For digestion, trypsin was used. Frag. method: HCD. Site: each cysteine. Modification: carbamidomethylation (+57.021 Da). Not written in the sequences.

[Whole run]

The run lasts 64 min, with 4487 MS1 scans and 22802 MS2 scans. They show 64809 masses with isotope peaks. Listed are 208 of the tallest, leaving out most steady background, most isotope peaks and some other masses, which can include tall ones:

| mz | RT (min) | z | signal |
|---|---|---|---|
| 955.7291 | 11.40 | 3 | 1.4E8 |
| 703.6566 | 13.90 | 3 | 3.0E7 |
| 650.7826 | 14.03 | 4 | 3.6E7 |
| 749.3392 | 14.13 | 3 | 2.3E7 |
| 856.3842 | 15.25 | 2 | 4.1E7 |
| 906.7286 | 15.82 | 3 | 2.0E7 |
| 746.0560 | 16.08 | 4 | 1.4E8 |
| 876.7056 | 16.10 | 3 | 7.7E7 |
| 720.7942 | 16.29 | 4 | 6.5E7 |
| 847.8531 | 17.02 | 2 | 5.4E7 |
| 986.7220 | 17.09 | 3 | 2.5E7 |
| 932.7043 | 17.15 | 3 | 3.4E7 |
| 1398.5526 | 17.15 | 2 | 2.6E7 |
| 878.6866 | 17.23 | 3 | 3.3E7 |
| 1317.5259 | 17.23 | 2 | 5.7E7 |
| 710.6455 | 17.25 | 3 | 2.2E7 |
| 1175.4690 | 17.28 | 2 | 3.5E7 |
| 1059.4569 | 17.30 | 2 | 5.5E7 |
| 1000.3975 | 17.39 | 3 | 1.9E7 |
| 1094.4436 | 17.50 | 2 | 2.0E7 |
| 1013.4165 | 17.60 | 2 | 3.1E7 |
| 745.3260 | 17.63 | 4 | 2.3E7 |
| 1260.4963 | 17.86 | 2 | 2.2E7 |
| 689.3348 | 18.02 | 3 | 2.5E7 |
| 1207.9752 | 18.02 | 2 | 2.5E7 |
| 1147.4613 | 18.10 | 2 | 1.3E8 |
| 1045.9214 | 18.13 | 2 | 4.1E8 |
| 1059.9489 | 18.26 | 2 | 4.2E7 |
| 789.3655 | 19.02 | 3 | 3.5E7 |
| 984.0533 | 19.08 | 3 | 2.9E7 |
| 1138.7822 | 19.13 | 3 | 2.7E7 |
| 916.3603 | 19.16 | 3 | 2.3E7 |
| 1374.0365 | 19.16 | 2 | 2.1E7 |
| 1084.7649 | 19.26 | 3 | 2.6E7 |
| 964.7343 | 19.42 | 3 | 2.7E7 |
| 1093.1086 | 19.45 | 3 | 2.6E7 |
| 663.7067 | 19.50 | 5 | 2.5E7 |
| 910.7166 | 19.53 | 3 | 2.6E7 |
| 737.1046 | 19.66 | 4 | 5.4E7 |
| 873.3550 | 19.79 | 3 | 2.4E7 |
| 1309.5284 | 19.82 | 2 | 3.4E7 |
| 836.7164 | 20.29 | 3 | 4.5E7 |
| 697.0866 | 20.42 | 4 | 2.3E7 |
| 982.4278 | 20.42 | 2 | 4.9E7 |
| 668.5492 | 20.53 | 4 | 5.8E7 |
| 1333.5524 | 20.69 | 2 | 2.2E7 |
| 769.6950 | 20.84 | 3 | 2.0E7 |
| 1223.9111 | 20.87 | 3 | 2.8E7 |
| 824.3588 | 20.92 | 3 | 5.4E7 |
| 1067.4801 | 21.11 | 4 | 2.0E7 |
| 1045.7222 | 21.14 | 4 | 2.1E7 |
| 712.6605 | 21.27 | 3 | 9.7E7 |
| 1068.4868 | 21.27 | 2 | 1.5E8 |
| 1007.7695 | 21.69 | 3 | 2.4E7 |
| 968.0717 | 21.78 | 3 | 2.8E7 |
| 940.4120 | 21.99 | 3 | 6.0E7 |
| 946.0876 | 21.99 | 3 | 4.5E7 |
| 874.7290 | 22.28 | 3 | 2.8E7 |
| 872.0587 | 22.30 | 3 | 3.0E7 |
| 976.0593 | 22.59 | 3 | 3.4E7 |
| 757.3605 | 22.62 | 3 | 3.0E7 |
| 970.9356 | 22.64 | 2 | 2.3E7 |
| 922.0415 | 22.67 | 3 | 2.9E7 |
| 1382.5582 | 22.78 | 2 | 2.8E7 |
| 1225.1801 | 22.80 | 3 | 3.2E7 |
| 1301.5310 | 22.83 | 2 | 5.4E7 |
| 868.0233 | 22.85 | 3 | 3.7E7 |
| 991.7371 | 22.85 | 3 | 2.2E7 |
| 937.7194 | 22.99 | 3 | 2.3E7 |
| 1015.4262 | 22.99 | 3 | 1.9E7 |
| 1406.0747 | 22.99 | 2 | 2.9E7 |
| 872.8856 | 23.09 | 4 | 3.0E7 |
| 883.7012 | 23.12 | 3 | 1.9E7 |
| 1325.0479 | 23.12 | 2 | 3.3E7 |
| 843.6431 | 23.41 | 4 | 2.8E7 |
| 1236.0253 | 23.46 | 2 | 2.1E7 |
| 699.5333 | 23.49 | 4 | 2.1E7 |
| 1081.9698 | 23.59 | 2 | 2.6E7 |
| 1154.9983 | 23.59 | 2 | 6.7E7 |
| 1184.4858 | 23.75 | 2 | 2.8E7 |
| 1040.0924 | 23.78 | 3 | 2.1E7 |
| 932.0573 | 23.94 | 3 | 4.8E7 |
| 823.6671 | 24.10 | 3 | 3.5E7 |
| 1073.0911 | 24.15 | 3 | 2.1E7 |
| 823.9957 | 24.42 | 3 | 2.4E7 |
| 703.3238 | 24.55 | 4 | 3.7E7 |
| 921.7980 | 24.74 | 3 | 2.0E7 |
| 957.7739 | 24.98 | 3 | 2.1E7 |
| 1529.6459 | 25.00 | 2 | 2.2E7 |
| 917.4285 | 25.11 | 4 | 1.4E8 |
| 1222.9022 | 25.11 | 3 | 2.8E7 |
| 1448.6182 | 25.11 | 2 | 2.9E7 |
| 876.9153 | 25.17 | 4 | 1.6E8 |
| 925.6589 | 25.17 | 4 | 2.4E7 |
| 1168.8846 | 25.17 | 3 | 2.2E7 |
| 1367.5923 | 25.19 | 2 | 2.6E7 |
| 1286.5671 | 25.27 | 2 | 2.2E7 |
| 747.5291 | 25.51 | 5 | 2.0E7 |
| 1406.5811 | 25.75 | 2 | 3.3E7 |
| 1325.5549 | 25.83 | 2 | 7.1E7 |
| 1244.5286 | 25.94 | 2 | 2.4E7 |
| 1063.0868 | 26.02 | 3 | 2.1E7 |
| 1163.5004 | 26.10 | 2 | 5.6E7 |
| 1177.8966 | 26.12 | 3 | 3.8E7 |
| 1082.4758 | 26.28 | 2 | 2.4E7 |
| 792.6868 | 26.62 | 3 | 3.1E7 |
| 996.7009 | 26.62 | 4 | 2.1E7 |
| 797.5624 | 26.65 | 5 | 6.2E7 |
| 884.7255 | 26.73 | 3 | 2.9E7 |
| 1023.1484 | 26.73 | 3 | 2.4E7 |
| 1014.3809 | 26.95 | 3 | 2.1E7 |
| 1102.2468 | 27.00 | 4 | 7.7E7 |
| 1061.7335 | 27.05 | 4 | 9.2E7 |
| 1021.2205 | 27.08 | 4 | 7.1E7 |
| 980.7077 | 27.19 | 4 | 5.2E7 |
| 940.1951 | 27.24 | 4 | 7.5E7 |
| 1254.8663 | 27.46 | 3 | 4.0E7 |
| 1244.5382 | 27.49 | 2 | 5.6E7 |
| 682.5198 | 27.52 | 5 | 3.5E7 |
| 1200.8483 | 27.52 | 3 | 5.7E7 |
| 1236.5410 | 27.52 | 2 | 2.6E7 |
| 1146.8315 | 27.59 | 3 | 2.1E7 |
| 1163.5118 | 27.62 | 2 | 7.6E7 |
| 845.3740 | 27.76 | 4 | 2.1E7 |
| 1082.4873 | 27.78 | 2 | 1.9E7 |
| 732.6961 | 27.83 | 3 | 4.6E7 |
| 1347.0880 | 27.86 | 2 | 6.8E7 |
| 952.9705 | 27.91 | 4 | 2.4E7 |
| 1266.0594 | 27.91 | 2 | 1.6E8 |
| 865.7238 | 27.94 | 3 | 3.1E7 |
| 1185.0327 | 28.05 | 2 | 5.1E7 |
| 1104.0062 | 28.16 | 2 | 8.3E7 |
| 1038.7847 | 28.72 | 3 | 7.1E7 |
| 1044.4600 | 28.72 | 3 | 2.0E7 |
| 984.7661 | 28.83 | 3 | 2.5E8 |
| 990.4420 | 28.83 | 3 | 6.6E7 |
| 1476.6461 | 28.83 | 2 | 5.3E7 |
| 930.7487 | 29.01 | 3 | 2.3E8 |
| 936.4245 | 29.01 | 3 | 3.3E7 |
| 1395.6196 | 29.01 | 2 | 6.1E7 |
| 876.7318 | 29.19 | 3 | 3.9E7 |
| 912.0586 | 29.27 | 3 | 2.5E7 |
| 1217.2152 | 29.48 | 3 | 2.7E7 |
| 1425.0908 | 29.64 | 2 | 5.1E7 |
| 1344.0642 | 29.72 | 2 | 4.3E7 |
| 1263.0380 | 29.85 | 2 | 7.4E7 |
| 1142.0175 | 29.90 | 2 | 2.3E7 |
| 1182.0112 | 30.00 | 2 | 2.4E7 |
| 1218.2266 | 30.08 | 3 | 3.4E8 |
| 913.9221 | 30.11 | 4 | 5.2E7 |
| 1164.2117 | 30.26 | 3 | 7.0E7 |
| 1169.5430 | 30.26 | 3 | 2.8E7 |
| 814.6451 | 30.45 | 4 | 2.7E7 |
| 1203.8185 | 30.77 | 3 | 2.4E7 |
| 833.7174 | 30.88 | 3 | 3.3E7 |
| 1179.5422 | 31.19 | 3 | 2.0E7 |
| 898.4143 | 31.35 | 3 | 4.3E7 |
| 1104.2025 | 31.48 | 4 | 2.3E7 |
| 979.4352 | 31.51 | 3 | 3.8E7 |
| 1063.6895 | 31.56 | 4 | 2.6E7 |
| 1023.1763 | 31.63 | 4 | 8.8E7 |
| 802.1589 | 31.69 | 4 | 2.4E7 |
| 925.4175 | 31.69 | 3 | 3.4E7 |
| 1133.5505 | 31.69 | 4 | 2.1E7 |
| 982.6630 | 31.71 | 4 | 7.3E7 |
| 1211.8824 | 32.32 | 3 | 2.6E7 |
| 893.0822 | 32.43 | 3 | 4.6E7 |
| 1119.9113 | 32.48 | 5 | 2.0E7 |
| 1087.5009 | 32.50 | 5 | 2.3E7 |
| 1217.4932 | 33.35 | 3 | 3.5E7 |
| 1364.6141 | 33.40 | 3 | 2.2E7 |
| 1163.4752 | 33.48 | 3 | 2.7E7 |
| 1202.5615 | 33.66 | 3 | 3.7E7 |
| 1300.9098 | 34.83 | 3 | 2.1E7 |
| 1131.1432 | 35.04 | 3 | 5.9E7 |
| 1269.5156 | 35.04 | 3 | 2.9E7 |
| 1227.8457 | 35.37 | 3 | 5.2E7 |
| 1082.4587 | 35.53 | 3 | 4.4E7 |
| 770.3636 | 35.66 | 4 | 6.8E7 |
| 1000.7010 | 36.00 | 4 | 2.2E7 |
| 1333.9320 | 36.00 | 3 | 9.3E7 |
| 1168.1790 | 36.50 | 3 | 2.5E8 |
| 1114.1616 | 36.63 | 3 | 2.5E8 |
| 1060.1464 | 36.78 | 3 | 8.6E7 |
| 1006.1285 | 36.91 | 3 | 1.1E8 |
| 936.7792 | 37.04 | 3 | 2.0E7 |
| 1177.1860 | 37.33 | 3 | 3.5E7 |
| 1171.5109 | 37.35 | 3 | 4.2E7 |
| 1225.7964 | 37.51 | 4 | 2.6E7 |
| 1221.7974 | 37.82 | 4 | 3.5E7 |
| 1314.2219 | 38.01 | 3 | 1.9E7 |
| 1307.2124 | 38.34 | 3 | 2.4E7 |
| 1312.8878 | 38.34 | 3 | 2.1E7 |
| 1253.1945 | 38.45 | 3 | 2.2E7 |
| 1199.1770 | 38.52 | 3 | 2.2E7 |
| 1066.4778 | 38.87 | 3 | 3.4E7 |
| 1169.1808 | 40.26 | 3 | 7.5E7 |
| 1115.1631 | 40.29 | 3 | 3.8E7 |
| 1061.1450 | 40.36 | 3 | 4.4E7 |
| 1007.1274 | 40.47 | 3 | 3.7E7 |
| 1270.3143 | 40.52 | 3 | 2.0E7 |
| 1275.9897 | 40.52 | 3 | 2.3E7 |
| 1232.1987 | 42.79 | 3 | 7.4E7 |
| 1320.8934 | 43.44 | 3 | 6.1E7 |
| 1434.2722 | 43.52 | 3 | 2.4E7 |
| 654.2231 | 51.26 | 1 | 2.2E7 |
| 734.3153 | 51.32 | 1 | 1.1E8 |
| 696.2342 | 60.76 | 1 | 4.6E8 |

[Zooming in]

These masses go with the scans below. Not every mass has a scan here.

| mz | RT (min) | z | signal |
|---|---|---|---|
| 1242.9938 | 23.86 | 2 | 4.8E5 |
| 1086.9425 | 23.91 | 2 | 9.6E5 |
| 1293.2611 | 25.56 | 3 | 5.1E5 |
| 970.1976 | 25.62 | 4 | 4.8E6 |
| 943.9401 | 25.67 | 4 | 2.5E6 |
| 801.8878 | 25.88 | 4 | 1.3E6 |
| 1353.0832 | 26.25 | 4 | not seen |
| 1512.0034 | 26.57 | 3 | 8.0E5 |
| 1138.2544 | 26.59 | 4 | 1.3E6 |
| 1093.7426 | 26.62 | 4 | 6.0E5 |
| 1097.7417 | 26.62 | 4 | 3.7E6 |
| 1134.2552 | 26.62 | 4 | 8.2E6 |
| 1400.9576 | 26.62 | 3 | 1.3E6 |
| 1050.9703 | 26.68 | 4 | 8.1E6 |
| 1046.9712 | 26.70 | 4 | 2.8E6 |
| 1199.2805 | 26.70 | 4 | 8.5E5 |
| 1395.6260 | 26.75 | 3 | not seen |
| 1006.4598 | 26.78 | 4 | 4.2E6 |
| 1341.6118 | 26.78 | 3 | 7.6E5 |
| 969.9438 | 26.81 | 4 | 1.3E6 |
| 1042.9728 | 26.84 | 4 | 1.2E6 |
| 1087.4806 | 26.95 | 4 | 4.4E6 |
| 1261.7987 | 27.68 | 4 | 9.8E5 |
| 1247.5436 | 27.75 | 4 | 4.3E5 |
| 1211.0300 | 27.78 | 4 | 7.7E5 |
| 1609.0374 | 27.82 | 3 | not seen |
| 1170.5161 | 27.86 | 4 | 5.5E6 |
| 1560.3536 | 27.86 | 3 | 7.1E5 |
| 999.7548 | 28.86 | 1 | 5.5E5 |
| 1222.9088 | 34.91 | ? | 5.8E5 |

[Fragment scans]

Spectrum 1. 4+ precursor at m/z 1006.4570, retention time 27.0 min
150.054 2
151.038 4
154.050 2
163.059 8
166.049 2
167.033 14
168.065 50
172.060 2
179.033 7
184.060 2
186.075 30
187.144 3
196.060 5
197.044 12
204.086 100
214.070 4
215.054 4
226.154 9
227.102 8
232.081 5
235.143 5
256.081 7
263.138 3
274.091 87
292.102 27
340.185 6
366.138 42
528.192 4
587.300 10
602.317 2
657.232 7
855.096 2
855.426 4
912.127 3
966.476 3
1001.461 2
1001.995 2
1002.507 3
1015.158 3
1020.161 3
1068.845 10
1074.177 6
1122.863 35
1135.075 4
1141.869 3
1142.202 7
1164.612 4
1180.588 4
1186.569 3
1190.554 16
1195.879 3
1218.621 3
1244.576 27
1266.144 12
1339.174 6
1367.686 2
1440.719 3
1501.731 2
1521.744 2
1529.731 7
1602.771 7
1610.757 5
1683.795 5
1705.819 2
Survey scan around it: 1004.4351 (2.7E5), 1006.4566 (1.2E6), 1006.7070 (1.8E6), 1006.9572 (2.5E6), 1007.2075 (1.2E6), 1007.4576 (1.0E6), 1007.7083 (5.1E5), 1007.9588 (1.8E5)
Peptide call: VYPELPKPSISSN[+1694.6027]NSKPVEDK (very likely)
Identified fragments:
  204.086 HexNAc oxonium
  274.091 NeuAc-H2O oxonium
  168.065 HexNAc-2H2O oxonium
  366.138 HexHexNAc oxonium
  186.075 HexNAc-H2O oxonium
  292.102 NeuAc oxonium
  1266.144 Y1²⁺
  587.300 y5
  226.154 internal PK
  227.102 internal PE
  657.232 HexHexNAcNeuAc oxonium
  1529.731 Y4²⁺
  1339.174 Y1+Fuc²⁺
  340.185 internal PEL
  1074.177 Y5³⁺
  1610.757 Y5²⁺
  235.143 a2
  855.426 y16-NH3²⁺
  528.192 Hex2HexNAc oxonium
  1164.612 Y0²⁺
  1186.569 y11-H2O
  1440.719 Y2+Fuc²⁺
  1020.161 Y4³⁺
  912.127 Y2³⁺
  263.138 b2
  1367.686 Y2²⁺
  1501.731 y14
  602.317 b5

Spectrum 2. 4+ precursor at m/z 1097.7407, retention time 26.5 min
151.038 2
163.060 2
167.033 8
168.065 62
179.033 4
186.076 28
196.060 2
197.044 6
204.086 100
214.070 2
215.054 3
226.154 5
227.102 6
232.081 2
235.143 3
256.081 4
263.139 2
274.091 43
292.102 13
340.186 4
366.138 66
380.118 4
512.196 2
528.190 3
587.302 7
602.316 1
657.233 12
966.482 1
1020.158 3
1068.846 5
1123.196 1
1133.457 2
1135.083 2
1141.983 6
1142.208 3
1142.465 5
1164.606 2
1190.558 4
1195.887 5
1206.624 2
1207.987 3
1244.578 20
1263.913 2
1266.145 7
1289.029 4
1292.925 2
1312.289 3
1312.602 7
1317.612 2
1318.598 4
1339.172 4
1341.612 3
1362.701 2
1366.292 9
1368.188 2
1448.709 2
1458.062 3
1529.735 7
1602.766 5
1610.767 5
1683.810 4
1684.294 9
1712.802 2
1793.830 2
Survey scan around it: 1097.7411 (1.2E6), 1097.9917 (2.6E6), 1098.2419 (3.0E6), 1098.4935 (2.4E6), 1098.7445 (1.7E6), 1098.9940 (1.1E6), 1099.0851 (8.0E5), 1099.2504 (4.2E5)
Peptide call: none found

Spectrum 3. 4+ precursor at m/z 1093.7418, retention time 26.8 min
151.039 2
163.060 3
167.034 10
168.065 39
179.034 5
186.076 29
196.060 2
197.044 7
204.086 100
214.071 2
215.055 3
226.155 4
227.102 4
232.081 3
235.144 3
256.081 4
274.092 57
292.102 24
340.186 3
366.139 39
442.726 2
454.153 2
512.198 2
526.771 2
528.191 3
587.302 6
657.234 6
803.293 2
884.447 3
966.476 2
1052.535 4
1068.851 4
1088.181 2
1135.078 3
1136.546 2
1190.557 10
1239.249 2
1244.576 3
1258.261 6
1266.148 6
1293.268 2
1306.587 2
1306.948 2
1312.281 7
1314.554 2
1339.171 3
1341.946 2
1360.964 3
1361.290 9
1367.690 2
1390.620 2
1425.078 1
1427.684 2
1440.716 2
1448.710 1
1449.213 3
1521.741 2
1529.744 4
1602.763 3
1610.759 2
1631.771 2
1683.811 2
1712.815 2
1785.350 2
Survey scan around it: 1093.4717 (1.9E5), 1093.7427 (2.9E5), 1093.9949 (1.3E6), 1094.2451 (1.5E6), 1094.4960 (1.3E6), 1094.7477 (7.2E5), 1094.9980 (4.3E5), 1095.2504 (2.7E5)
Peptide call: unidentified

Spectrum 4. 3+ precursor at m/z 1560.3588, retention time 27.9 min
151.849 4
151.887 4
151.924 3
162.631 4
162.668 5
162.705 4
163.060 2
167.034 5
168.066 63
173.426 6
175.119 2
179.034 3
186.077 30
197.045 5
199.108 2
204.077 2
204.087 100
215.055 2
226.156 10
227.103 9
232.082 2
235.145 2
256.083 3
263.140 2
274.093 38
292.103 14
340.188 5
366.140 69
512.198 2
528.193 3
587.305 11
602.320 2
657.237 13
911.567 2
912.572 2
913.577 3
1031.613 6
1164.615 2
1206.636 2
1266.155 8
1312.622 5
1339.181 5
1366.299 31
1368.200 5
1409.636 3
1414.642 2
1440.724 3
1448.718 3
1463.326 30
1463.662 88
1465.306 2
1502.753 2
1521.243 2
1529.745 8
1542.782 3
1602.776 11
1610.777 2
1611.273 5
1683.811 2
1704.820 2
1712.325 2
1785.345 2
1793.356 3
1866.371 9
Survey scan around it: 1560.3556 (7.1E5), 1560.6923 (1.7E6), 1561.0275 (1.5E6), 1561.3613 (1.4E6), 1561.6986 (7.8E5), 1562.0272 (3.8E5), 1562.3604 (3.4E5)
Peptide call: unidentified

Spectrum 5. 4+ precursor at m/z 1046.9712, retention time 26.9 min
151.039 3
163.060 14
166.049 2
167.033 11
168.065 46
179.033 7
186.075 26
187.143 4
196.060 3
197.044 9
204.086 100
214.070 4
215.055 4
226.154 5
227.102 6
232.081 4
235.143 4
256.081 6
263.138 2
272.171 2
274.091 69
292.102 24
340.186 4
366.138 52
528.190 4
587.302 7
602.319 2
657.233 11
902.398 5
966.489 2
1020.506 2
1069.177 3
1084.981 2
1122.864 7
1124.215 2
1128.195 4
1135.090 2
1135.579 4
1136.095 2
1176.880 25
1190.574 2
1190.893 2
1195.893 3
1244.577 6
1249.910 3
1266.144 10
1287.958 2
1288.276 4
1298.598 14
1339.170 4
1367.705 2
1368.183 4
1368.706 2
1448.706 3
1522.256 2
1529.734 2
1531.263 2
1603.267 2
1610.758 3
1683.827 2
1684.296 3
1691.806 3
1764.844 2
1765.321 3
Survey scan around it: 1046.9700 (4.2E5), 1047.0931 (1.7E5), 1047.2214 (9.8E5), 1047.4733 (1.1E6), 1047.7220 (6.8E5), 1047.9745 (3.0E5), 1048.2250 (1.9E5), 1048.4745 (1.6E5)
Peptide call: no peptide assigned

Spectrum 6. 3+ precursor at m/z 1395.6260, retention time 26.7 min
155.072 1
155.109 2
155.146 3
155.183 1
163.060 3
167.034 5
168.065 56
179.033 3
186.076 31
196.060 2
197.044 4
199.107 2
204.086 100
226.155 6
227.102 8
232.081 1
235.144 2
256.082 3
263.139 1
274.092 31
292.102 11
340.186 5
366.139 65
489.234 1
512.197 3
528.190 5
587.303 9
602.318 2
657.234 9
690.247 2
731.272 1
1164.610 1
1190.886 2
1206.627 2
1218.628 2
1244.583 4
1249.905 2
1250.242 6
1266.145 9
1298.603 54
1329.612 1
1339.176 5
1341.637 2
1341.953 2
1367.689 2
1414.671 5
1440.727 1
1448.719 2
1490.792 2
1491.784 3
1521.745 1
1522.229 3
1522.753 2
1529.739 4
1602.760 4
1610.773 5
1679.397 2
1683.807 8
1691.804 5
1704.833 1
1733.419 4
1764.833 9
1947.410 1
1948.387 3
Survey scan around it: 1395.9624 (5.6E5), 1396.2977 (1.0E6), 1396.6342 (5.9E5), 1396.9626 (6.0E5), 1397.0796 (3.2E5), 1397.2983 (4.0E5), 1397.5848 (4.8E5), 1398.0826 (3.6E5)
Peptide call: VYPELPKPSISSN[+1856.6556]NSKPVEDK (very likely)
Identified fragments:
  204.086 HexNAc oxonium
  366.139 HexHexNAc oxonium
  168.065 HexNAc-2H2O oxonium
  186.076 HexNAc-H2O oxonium
  274.092 NeuAc-H2O oxonium
  292.102 NeuAc oxonium
  1266.145 Y1²⁺
  657.234 HexHexNAcNeuAc oxonium
  587.303 y5
  227.102 internal PE
  226.155 internal PK
  1339.176 Y1+Fuc²⁺
  1610.773 Y5²⁺
  340.186 internal PEL
  528.190 Hex2HexNAc oxonium
  1529.739 Y4²⁺
  512.197 HexHexNAcFuc oxonium
  1367.689 Y2²⁺
  235.144 a2
  1448.719 Y3²⁺
  199.107 internal PE-CO
  602.318 b5
  1164.610 Y0²⁺
  489.234 b4
  263.139 b2
  1440.727 Y2+Fuc²⁺

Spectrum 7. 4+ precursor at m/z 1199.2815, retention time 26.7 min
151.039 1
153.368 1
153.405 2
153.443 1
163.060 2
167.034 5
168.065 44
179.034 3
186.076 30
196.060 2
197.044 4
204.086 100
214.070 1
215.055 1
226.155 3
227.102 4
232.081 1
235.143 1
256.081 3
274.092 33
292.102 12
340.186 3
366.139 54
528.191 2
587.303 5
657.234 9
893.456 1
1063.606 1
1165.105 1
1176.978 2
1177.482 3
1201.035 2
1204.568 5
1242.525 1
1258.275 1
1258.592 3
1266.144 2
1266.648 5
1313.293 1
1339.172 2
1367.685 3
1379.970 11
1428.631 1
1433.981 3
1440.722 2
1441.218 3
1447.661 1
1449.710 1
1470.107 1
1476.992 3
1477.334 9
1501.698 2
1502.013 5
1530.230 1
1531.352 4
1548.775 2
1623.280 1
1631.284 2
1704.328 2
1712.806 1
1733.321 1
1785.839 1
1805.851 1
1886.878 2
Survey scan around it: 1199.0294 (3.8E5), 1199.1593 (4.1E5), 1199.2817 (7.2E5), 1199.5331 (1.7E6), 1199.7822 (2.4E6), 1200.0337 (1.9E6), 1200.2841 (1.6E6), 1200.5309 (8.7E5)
Peptide call: unknown

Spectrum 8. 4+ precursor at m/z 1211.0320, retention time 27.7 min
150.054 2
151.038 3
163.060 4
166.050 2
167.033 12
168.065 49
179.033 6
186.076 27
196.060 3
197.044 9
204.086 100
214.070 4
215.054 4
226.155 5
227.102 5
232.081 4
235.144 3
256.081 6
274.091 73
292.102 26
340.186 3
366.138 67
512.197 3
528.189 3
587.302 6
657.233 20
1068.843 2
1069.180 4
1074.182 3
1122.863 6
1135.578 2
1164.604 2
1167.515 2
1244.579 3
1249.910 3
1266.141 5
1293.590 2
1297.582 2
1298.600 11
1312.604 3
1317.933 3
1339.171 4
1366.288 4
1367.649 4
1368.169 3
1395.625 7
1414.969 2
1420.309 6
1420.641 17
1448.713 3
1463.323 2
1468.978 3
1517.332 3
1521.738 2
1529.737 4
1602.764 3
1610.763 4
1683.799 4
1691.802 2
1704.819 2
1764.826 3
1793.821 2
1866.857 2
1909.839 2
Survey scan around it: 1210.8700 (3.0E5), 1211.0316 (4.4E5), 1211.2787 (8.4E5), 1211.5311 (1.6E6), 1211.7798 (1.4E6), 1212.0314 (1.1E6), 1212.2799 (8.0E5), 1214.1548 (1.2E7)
Peptide call: no peptide assigned

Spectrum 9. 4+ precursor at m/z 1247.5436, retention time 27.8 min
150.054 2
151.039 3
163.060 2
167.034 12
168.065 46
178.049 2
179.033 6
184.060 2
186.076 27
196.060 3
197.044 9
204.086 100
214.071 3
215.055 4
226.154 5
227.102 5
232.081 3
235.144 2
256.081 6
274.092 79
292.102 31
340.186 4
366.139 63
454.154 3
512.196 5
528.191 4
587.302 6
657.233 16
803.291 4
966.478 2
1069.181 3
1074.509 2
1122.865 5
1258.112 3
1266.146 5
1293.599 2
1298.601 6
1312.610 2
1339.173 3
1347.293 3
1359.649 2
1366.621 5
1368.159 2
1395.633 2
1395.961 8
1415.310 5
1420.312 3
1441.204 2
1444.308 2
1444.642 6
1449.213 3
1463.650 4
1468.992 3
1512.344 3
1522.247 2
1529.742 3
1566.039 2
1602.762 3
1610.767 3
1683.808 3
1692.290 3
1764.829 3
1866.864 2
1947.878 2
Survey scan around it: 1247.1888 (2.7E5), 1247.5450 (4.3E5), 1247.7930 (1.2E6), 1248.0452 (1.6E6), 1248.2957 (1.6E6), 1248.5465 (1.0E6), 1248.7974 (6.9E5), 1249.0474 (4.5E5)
Peptide call: no confident match

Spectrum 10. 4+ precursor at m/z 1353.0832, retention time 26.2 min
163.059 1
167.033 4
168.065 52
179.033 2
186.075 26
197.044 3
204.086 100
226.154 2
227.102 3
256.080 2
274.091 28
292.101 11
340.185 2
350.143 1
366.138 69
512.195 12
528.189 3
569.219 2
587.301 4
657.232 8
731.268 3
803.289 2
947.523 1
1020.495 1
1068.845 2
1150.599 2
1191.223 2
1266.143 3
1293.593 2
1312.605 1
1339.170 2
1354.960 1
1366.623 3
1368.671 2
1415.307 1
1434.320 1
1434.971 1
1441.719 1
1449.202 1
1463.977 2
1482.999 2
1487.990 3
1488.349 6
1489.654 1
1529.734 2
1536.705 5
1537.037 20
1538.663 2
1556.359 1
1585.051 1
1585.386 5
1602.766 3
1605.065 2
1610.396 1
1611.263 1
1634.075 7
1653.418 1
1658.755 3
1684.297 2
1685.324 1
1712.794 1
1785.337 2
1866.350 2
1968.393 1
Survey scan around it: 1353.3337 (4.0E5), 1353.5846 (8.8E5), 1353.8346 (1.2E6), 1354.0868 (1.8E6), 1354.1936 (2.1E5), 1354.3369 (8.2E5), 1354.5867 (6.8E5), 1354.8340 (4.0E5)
Peptide call: no reliable match

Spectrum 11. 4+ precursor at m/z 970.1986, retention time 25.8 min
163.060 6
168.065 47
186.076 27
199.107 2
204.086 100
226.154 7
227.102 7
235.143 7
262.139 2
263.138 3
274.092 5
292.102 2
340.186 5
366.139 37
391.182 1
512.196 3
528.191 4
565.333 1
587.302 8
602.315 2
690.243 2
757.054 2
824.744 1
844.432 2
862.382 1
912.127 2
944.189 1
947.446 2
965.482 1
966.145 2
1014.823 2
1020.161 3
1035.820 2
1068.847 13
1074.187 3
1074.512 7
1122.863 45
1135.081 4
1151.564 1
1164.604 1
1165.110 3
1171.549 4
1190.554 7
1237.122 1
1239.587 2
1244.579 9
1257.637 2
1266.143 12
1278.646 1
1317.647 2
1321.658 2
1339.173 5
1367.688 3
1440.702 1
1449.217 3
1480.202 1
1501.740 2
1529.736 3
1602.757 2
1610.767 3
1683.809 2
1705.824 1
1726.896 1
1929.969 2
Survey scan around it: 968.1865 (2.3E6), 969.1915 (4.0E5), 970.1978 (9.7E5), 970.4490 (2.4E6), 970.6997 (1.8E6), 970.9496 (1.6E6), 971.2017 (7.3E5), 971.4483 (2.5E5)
Peptide call: VYPELPKPSISSNNSKPVEDK plus an N-glycan near 1550 Da; its composition is open (very likely)
Identified fragments:
  204.086 HexNAc oxonium
  168.065 HexNAc-2H2O oxonium
  366.139 HexHexNAc oxonium
  186.076 HexNAc-H2O oxonium
  1266.143 Y1²⁺
  587.302 y5
  235.143 a2
  1074.512 Y5³⁺ isotope
  227.102 internal PE
  226.154 internal PK
  1339.173 Y1+Fuc²⁺
  340.186 internal PEL
  528.191 Hex2HexNAc oxonium
  512.196 HexHexNAcFuc oxonium
  263.138 b2
  1165.110 Y0²⁺ isotope
  1074.187 Y5³⁺
  1529.736 Y4²⁺
  1020.161 Y4³⁺
  1367.688 Y2²⁺
  1610.767 Y5²⁺
  912.127 Y2³⁺
  1317.647 y12
  262.139 y2
  199.107 internal PE-CO
  966.145 Y3³⁺
  1501.740 y14
  844.432 Y1³⁺
  602.315 b5
  1440.702 Y2+Fuc²⁺
  565.333 internal PELPK
  391.182 y3
  1164.604 Y0²⁺
  1726.896 y16

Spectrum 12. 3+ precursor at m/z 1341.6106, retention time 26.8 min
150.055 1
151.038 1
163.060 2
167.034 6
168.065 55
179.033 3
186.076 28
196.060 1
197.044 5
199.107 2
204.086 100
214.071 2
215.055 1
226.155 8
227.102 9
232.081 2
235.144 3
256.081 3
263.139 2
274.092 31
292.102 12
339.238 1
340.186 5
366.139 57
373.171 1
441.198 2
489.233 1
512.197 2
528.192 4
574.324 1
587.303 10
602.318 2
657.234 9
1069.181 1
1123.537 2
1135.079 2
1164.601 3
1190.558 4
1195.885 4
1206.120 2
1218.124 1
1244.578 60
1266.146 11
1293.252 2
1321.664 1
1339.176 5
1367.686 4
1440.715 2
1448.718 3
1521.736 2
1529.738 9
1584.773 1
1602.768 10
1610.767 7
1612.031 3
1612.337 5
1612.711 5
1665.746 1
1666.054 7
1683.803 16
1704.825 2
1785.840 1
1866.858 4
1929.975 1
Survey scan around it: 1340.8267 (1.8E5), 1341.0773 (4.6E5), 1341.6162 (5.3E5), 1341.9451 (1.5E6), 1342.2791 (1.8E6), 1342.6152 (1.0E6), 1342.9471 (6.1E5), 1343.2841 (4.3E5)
Peptide call: VYPELPKPSISSN[+1694.6027]NSKPVEDK (very likely)
Identified fragments:
  204.086 HexNAc oxonium
  366.139 HexHexNAc oxonium
  168.065 HexNAc-2H2O oxonium
  274.092 NeuAc-H2O oxonium
  186.076 HexNAc-H2O oxonium
  292.102 NeuAc oxonium
  1266.146 Y1²⁺
  587.303 y5
  657.234 HexHexNAcNeuAc oxonium
  227.102 internal PE
  1529.738 Y4²⁺
  226.155 internal PK
  1610.767 Y5²⁺
  1339.176 Y1+Fuc²⁺
  340.186 internal PEL
  1367.686 Y2²⁺
  528.192 Hex2HexNAc oxonium
  235.144 a2
  1448.718 Y3²⁺
  1164.601 Y0²⁺
  199.107 internal PE-CO
  602.318 b5
  1440.715 Y2+Fuc²⁺
  512.197 HexHexNAcFuc oxonium
  263.139 b2
  441.198 internal PVED
  489.233 b4
  373.171 y3-H2O
  574.324 a5
  339.238 internal LPK

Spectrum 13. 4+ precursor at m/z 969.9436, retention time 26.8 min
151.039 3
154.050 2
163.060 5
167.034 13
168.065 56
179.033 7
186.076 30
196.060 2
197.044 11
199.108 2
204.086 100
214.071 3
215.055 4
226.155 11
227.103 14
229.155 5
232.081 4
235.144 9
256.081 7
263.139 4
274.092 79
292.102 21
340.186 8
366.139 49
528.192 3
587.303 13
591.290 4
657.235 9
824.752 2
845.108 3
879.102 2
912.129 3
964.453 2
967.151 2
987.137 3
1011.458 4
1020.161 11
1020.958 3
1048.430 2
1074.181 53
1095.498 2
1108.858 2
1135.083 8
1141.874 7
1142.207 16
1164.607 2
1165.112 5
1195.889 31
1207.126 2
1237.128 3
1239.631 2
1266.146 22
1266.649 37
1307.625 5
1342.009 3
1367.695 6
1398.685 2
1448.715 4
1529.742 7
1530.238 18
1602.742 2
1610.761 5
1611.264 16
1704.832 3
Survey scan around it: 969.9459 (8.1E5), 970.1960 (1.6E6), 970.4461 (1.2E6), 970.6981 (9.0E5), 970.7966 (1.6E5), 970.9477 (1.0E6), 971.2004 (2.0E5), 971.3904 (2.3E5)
Peptide call: no confident match

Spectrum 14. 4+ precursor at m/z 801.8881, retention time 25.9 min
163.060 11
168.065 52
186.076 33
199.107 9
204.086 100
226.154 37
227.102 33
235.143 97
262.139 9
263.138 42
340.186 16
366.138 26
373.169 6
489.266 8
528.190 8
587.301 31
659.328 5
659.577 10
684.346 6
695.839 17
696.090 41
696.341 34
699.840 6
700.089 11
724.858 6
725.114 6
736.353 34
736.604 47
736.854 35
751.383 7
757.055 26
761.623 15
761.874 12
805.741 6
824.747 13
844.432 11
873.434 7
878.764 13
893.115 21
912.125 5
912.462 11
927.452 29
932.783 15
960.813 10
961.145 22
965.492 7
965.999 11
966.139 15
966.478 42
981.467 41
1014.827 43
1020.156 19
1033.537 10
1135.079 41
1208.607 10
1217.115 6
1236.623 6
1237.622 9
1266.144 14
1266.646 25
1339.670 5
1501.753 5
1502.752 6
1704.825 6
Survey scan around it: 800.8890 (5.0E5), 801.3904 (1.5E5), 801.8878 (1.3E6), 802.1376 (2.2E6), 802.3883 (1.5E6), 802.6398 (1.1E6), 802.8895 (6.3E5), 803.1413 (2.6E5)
Peptide call: VYPELPKPSISSN[+876.3223]NSKPVEDK (very likely)
Identified fragments:
  204.086 HexNAc oxonium
  235.143 a2
  168.065 HexNAc-2H2O oxonium
  966.478 Y3³⁺ isotope
  263.138 b2
  226.154 internal PK
  227.102 internal PE
  186.076 HexNAc-H2O oxonium
  587.301 y5
  366.138 HexHexNAc oxonium
  1266.646 Y1²⁺ isotope
  961.145 Y2+Fuc³⁺ isotope
  893.115 Y1+Fuc³⁺
  1020.156 Y4³⁺
  340.186 internal PEL
  966.139 Y3³⁺
  1266.144 Y1²⁺
  912.462 Y2³⁺ isotope
  844.432 Y1³⁺
  960.813 Y2+Fuc³⁺
  1033.537 y19²⁺
  199.107 internal PE-CO
  262.139 y2
  528.190 Hex2HexNAc oxonium
  724.858 Y3⁴⁺
  684.346 Y2⁴⁺
  1502.752 y14 isotope
  373.169 y3-H2O
  725.114 Y3⁴⁺ isotope
  1501.753 y14
  912.125 Y2³⁺
  659.328 y12²⁺

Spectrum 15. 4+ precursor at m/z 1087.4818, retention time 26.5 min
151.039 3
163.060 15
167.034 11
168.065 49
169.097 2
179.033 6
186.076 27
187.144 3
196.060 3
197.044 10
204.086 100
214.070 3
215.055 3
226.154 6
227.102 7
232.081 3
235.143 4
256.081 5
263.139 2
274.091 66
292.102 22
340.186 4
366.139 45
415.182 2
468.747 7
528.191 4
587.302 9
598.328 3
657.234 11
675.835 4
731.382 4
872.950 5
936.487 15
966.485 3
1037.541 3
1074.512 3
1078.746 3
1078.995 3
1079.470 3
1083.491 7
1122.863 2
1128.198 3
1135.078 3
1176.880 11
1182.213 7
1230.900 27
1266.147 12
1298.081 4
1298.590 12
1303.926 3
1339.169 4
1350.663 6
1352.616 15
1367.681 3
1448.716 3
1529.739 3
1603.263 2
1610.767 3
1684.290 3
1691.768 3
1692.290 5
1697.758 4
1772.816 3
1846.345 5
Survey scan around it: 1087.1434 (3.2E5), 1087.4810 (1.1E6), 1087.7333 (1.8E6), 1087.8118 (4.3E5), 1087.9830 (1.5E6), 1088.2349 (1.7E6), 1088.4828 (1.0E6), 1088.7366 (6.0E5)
Peptide call: unidentified

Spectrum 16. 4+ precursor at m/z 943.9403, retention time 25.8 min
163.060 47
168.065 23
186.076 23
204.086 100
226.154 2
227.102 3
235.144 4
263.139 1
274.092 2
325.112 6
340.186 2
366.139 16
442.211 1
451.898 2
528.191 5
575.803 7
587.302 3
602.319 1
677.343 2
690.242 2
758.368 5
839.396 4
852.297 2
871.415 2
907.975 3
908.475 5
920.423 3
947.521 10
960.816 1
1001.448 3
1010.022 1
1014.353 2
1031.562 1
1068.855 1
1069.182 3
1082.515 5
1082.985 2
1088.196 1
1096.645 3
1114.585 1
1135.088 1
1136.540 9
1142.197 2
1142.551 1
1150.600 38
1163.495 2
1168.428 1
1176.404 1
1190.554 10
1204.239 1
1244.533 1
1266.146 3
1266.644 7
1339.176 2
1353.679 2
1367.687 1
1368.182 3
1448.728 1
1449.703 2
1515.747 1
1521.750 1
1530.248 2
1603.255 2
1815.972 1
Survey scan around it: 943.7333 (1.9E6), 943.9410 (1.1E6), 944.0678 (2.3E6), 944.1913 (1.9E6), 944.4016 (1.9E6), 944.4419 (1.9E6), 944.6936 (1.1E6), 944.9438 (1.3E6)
Peptide call: none found

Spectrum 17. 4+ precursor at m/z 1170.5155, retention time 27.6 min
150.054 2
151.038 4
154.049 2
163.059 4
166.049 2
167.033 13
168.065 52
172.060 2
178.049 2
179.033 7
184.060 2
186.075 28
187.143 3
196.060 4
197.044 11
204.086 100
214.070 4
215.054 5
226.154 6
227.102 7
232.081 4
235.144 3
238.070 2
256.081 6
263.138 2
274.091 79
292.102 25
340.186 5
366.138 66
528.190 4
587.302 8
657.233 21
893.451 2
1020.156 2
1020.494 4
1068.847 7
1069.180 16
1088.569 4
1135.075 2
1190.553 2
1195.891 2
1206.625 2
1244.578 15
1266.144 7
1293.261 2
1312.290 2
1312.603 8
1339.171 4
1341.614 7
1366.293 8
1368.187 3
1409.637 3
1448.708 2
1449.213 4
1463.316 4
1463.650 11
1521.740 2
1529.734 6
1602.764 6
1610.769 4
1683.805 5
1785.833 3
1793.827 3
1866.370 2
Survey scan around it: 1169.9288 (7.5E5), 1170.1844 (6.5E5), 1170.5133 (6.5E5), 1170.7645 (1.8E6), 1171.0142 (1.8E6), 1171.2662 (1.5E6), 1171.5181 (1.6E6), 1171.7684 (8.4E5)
Peptide call: not identified

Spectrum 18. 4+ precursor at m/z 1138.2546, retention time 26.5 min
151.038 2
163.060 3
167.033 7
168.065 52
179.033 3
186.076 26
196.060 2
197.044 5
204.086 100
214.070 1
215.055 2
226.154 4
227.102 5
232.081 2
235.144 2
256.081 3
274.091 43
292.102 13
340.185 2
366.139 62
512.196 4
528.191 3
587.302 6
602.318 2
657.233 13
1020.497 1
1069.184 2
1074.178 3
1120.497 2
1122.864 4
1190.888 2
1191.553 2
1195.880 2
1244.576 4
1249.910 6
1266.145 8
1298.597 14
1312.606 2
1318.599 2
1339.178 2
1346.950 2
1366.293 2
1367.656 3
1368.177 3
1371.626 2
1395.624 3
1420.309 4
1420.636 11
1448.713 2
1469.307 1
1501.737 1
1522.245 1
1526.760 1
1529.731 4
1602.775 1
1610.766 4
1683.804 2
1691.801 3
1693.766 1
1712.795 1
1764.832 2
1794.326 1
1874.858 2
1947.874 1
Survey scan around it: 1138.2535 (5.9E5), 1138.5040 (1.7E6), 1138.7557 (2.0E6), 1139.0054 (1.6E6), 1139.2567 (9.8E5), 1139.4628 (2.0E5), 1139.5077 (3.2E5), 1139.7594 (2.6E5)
Peptide call: VYPELPKPSISSN[+2221.7878]NSKPVEDK (very likely)
Identified fragments:
  204.086 HexNAc oxonium
  366.139 HexHexNAc oxonium
  168.065 HexNAc-2H2O oxonium
  274.091 NeuAc-H2O oxonium
  186.076 HexNAc-H2O oxonium
  292.102 NeuAc oxonium
  657.233 HexHexNAcNeuAc oxonium
  1266.145 Y1²⁺
  587.302 y5
  227.102 internal PE
  1610.766 Y5²⁺
  226.154 internal PK
  512.196 HexHexNAcFuc oxonium
  1529.731 Y4²⁺
  528.191 Hex2HexNAc oxonium
  1074.178 Y5³⁺
  340.185 internal PEL
  1448.713 Y3²⁺
  1339.178 Y1+Fuc²⁺
  235.144 a2
  602.318 b5
  1501.737 y14
  1526.760 b14

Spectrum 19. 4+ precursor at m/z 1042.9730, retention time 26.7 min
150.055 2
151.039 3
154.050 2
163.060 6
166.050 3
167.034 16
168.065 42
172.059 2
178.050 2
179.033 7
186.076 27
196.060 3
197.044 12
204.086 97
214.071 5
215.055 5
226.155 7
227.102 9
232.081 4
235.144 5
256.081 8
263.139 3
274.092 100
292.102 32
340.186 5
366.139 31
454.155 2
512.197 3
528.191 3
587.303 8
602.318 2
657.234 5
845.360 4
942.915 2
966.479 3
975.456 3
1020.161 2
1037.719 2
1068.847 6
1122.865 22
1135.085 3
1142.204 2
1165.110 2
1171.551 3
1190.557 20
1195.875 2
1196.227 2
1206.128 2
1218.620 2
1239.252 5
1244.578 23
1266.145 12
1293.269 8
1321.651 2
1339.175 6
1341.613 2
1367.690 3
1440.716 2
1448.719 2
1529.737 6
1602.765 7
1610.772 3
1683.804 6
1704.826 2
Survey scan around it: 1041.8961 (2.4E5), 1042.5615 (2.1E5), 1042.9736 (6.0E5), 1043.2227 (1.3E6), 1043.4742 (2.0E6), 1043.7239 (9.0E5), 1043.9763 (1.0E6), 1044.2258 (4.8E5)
Peptide call: unknown

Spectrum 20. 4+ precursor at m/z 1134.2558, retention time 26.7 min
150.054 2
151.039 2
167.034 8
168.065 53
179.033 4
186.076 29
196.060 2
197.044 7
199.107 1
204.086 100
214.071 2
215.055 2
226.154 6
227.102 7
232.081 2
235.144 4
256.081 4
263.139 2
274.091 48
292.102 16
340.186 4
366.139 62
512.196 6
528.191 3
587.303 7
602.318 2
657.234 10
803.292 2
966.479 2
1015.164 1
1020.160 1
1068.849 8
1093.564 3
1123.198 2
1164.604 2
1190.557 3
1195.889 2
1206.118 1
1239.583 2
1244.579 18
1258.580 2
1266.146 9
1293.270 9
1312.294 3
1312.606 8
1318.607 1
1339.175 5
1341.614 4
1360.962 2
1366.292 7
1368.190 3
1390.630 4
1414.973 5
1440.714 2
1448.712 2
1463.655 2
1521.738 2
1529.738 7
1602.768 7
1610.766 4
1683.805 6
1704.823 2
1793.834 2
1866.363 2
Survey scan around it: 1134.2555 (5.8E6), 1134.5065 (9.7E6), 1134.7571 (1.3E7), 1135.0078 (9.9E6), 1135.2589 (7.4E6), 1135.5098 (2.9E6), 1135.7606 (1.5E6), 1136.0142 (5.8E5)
Peptide call: not identified

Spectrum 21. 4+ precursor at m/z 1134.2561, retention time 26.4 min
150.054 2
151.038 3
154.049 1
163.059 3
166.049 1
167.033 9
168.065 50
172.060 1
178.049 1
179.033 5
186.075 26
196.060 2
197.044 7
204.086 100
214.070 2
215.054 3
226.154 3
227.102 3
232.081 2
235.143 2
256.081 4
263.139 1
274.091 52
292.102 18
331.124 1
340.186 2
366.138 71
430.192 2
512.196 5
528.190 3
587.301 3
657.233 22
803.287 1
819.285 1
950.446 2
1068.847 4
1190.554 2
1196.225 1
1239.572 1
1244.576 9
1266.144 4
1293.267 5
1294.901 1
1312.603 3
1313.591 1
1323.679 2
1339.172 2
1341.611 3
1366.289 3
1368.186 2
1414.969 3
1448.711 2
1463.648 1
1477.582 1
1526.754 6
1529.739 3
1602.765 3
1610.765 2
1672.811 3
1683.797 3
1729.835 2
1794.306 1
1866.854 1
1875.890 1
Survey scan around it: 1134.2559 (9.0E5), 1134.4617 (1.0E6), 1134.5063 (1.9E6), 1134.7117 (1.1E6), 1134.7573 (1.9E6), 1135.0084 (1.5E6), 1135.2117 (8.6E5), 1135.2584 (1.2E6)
Peptide call: unidentified

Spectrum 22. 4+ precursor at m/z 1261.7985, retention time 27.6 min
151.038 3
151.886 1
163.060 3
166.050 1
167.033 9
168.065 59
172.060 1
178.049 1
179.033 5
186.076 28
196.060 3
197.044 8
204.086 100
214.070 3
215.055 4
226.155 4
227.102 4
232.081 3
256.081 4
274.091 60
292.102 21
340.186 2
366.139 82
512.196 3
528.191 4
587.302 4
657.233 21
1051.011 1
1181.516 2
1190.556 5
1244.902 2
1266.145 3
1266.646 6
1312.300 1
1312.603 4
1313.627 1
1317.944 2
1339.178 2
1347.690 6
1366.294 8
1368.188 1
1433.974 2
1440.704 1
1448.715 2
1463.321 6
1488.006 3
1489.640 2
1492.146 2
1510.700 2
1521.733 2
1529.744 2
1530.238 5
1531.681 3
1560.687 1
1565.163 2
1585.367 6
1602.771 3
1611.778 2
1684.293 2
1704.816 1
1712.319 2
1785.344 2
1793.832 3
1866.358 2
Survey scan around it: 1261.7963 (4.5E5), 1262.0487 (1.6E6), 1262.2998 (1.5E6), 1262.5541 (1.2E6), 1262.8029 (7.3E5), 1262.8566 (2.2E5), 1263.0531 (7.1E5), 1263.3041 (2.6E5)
Peptide call: none found

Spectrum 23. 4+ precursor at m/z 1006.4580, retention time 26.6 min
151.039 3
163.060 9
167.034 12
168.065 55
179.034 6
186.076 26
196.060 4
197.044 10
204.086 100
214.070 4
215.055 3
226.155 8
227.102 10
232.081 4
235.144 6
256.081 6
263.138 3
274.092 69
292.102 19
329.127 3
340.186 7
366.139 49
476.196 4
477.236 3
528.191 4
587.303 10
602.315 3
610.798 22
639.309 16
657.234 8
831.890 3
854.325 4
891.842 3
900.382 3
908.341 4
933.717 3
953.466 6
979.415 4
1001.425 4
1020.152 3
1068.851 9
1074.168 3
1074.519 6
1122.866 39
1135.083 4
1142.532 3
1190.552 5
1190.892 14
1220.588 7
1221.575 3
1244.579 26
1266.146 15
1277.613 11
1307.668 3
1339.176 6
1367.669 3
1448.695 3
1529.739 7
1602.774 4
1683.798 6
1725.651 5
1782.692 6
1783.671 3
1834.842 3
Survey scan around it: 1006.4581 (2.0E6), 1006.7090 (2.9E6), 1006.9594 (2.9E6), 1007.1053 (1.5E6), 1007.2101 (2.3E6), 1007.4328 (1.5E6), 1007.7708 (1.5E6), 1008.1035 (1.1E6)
Peptide call: unassigned

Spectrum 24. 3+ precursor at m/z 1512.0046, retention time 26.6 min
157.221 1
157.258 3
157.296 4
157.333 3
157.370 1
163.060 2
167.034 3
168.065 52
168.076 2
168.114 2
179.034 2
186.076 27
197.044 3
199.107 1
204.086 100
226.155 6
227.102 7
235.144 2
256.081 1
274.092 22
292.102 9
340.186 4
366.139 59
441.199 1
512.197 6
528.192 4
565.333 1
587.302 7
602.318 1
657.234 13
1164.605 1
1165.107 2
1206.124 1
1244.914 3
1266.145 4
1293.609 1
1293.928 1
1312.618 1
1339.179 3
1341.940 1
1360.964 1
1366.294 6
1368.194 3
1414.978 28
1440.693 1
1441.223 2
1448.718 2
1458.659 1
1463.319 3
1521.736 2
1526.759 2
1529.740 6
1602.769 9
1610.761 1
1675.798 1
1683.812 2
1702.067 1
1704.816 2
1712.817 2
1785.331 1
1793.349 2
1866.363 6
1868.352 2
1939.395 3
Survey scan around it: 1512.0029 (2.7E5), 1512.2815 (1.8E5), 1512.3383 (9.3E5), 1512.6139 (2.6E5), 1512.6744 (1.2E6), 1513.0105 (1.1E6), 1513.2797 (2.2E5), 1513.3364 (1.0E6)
Peptide call: no confident match

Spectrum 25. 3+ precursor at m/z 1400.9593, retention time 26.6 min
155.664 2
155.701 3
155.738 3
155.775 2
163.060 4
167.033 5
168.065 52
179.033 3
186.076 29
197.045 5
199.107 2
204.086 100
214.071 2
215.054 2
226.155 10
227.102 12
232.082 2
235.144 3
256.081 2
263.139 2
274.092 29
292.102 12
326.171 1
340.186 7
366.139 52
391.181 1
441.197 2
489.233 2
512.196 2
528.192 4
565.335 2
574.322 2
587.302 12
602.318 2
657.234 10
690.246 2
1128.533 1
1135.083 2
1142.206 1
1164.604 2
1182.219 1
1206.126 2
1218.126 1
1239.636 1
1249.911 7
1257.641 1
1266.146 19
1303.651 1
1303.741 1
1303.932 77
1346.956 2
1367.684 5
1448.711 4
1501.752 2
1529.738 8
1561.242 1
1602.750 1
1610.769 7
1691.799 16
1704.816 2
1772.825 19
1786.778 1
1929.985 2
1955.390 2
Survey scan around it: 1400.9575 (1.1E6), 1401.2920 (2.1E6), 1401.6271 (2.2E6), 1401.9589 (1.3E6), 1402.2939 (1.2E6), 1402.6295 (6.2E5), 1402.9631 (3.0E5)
Peptide call: VYPELPKPSISSNNSKPVEDK carrying about 1873 Da of N-glycan of unsettled composition (very likely)
Identified fragments:
  204.086 HexNAc oxonium
  366.139 HexHexNAc oxonium
  168.065 HexNAc-2H2O oxonium
  274.092 NeuAc-H2O oxonium
  186.076 HexNAc-H2O oxonium
  1266.146 Y1²⁺
  227.102 internal PE
  292.102 NeuAc oxonium
  587.302 y5
  657.234 HexHexNAcNeuAc oxonium
  226.155 internal PK
  1529.738 Y4²⁺
  1610.769 Y5²⁺
  340.186 internal PEL
  1367.684 Y2²⁺
  1448.711 Y3²⁺
  528.192 Hex2HexNAc oxonium
  235.144 a2
  199.107 internal PE-CO
  263.139 b2
  602.318 b5
  1164.604 Y0²⁺
  441.197 internal PVED
  1501.752 y14
  574.322 a5
  565.335 internal PELPK
  489.233 b4
  391.181 y3
  326.171 internal PVE

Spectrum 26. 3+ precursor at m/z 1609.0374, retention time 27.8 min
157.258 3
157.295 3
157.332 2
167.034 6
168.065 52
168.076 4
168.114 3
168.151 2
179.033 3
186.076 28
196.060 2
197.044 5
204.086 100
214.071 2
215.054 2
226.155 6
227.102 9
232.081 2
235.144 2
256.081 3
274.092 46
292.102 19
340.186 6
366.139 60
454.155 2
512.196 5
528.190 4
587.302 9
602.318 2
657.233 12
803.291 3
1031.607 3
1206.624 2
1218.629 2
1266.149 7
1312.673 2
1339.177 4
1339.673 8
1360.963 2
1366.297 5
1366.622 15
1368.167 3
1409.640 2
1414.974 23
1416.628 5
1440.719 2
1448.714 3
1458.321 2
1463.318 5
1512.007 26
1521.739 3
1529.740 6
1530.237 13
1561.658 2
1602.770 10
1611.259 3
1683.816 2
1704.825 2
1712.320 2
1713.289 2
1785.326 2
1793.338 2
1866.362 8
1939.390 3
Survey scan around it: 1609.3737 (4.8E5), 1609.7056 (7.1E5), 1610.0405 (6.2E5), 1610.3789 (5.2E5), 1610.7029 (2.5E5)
Peptide call: unknown

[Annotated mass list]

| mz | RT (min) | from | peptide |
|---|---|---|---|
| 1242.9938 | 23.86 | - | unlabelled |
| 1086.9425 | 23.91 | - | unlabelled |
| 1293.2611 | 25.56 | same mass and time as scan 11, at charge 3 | VYPELPKPSISSNNSKPVEDK, glycosylated (about 1550 Da of glycan, composition uncertain) |
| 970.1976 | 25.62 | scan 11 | VYPELPKPSISSNNSKPVEDK, glycosylated (about 1550 Da of glycan, composition uncertain) |
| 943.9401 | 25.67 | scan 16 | unlabelled |
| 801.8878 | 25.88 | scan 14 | VYPELPKPSISSN[+876.3223]NSKPVEDK |
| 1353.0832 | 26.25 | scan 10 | unlabelled |
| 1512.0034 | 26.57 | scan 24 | unlabelled |
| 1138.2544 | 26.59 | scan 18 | VYPELPKPSISSN[+2221.7878]NSKPVEDK |
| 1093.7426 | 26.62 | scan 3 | unlabelled |
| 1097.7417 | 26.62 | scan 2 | unlabelled |
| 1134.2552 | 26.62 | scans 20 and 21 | unlabelled |
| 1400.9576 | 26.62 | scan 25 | VYPELPKPSISSNNSKPVEDK with an N-glycan of about 1873 Da, composition not settled |
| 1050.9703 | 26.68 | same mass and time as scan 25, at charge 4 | VYPELPKPSISSNNSKPVEDK, glycosylated (about 1873 Da of glycan, composition uncertain) |
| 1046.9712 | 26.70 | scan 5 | unlabelled |
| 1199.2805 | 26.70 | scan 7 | unlabelled |
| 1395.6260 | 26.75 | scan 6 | VYPELPKPSISSN[+1856.6556]NSKPVEDK |
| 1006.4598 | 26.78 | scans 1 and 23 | VYPELPKPSISSN[+1694.6027]NSKPVEDK |
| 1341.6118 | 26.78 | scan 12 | VYPELPKPSISSN[+1694.6027]NSKPVEDK |
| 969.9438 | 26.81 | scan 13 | unlabelled |
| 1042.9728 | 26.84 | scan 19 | unlabelled |
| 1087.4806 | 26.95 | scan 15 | unlabelled |
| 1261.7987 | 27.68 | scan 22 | unlabelled |
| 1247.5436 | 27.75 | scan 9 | unlabelled |
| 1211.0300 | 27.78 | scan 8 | unlabelled |
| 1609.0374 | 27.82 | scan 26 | unlabelled |
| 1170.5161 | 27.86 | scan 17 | unlabelled |
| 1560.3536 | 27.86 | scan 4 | unlabelled |
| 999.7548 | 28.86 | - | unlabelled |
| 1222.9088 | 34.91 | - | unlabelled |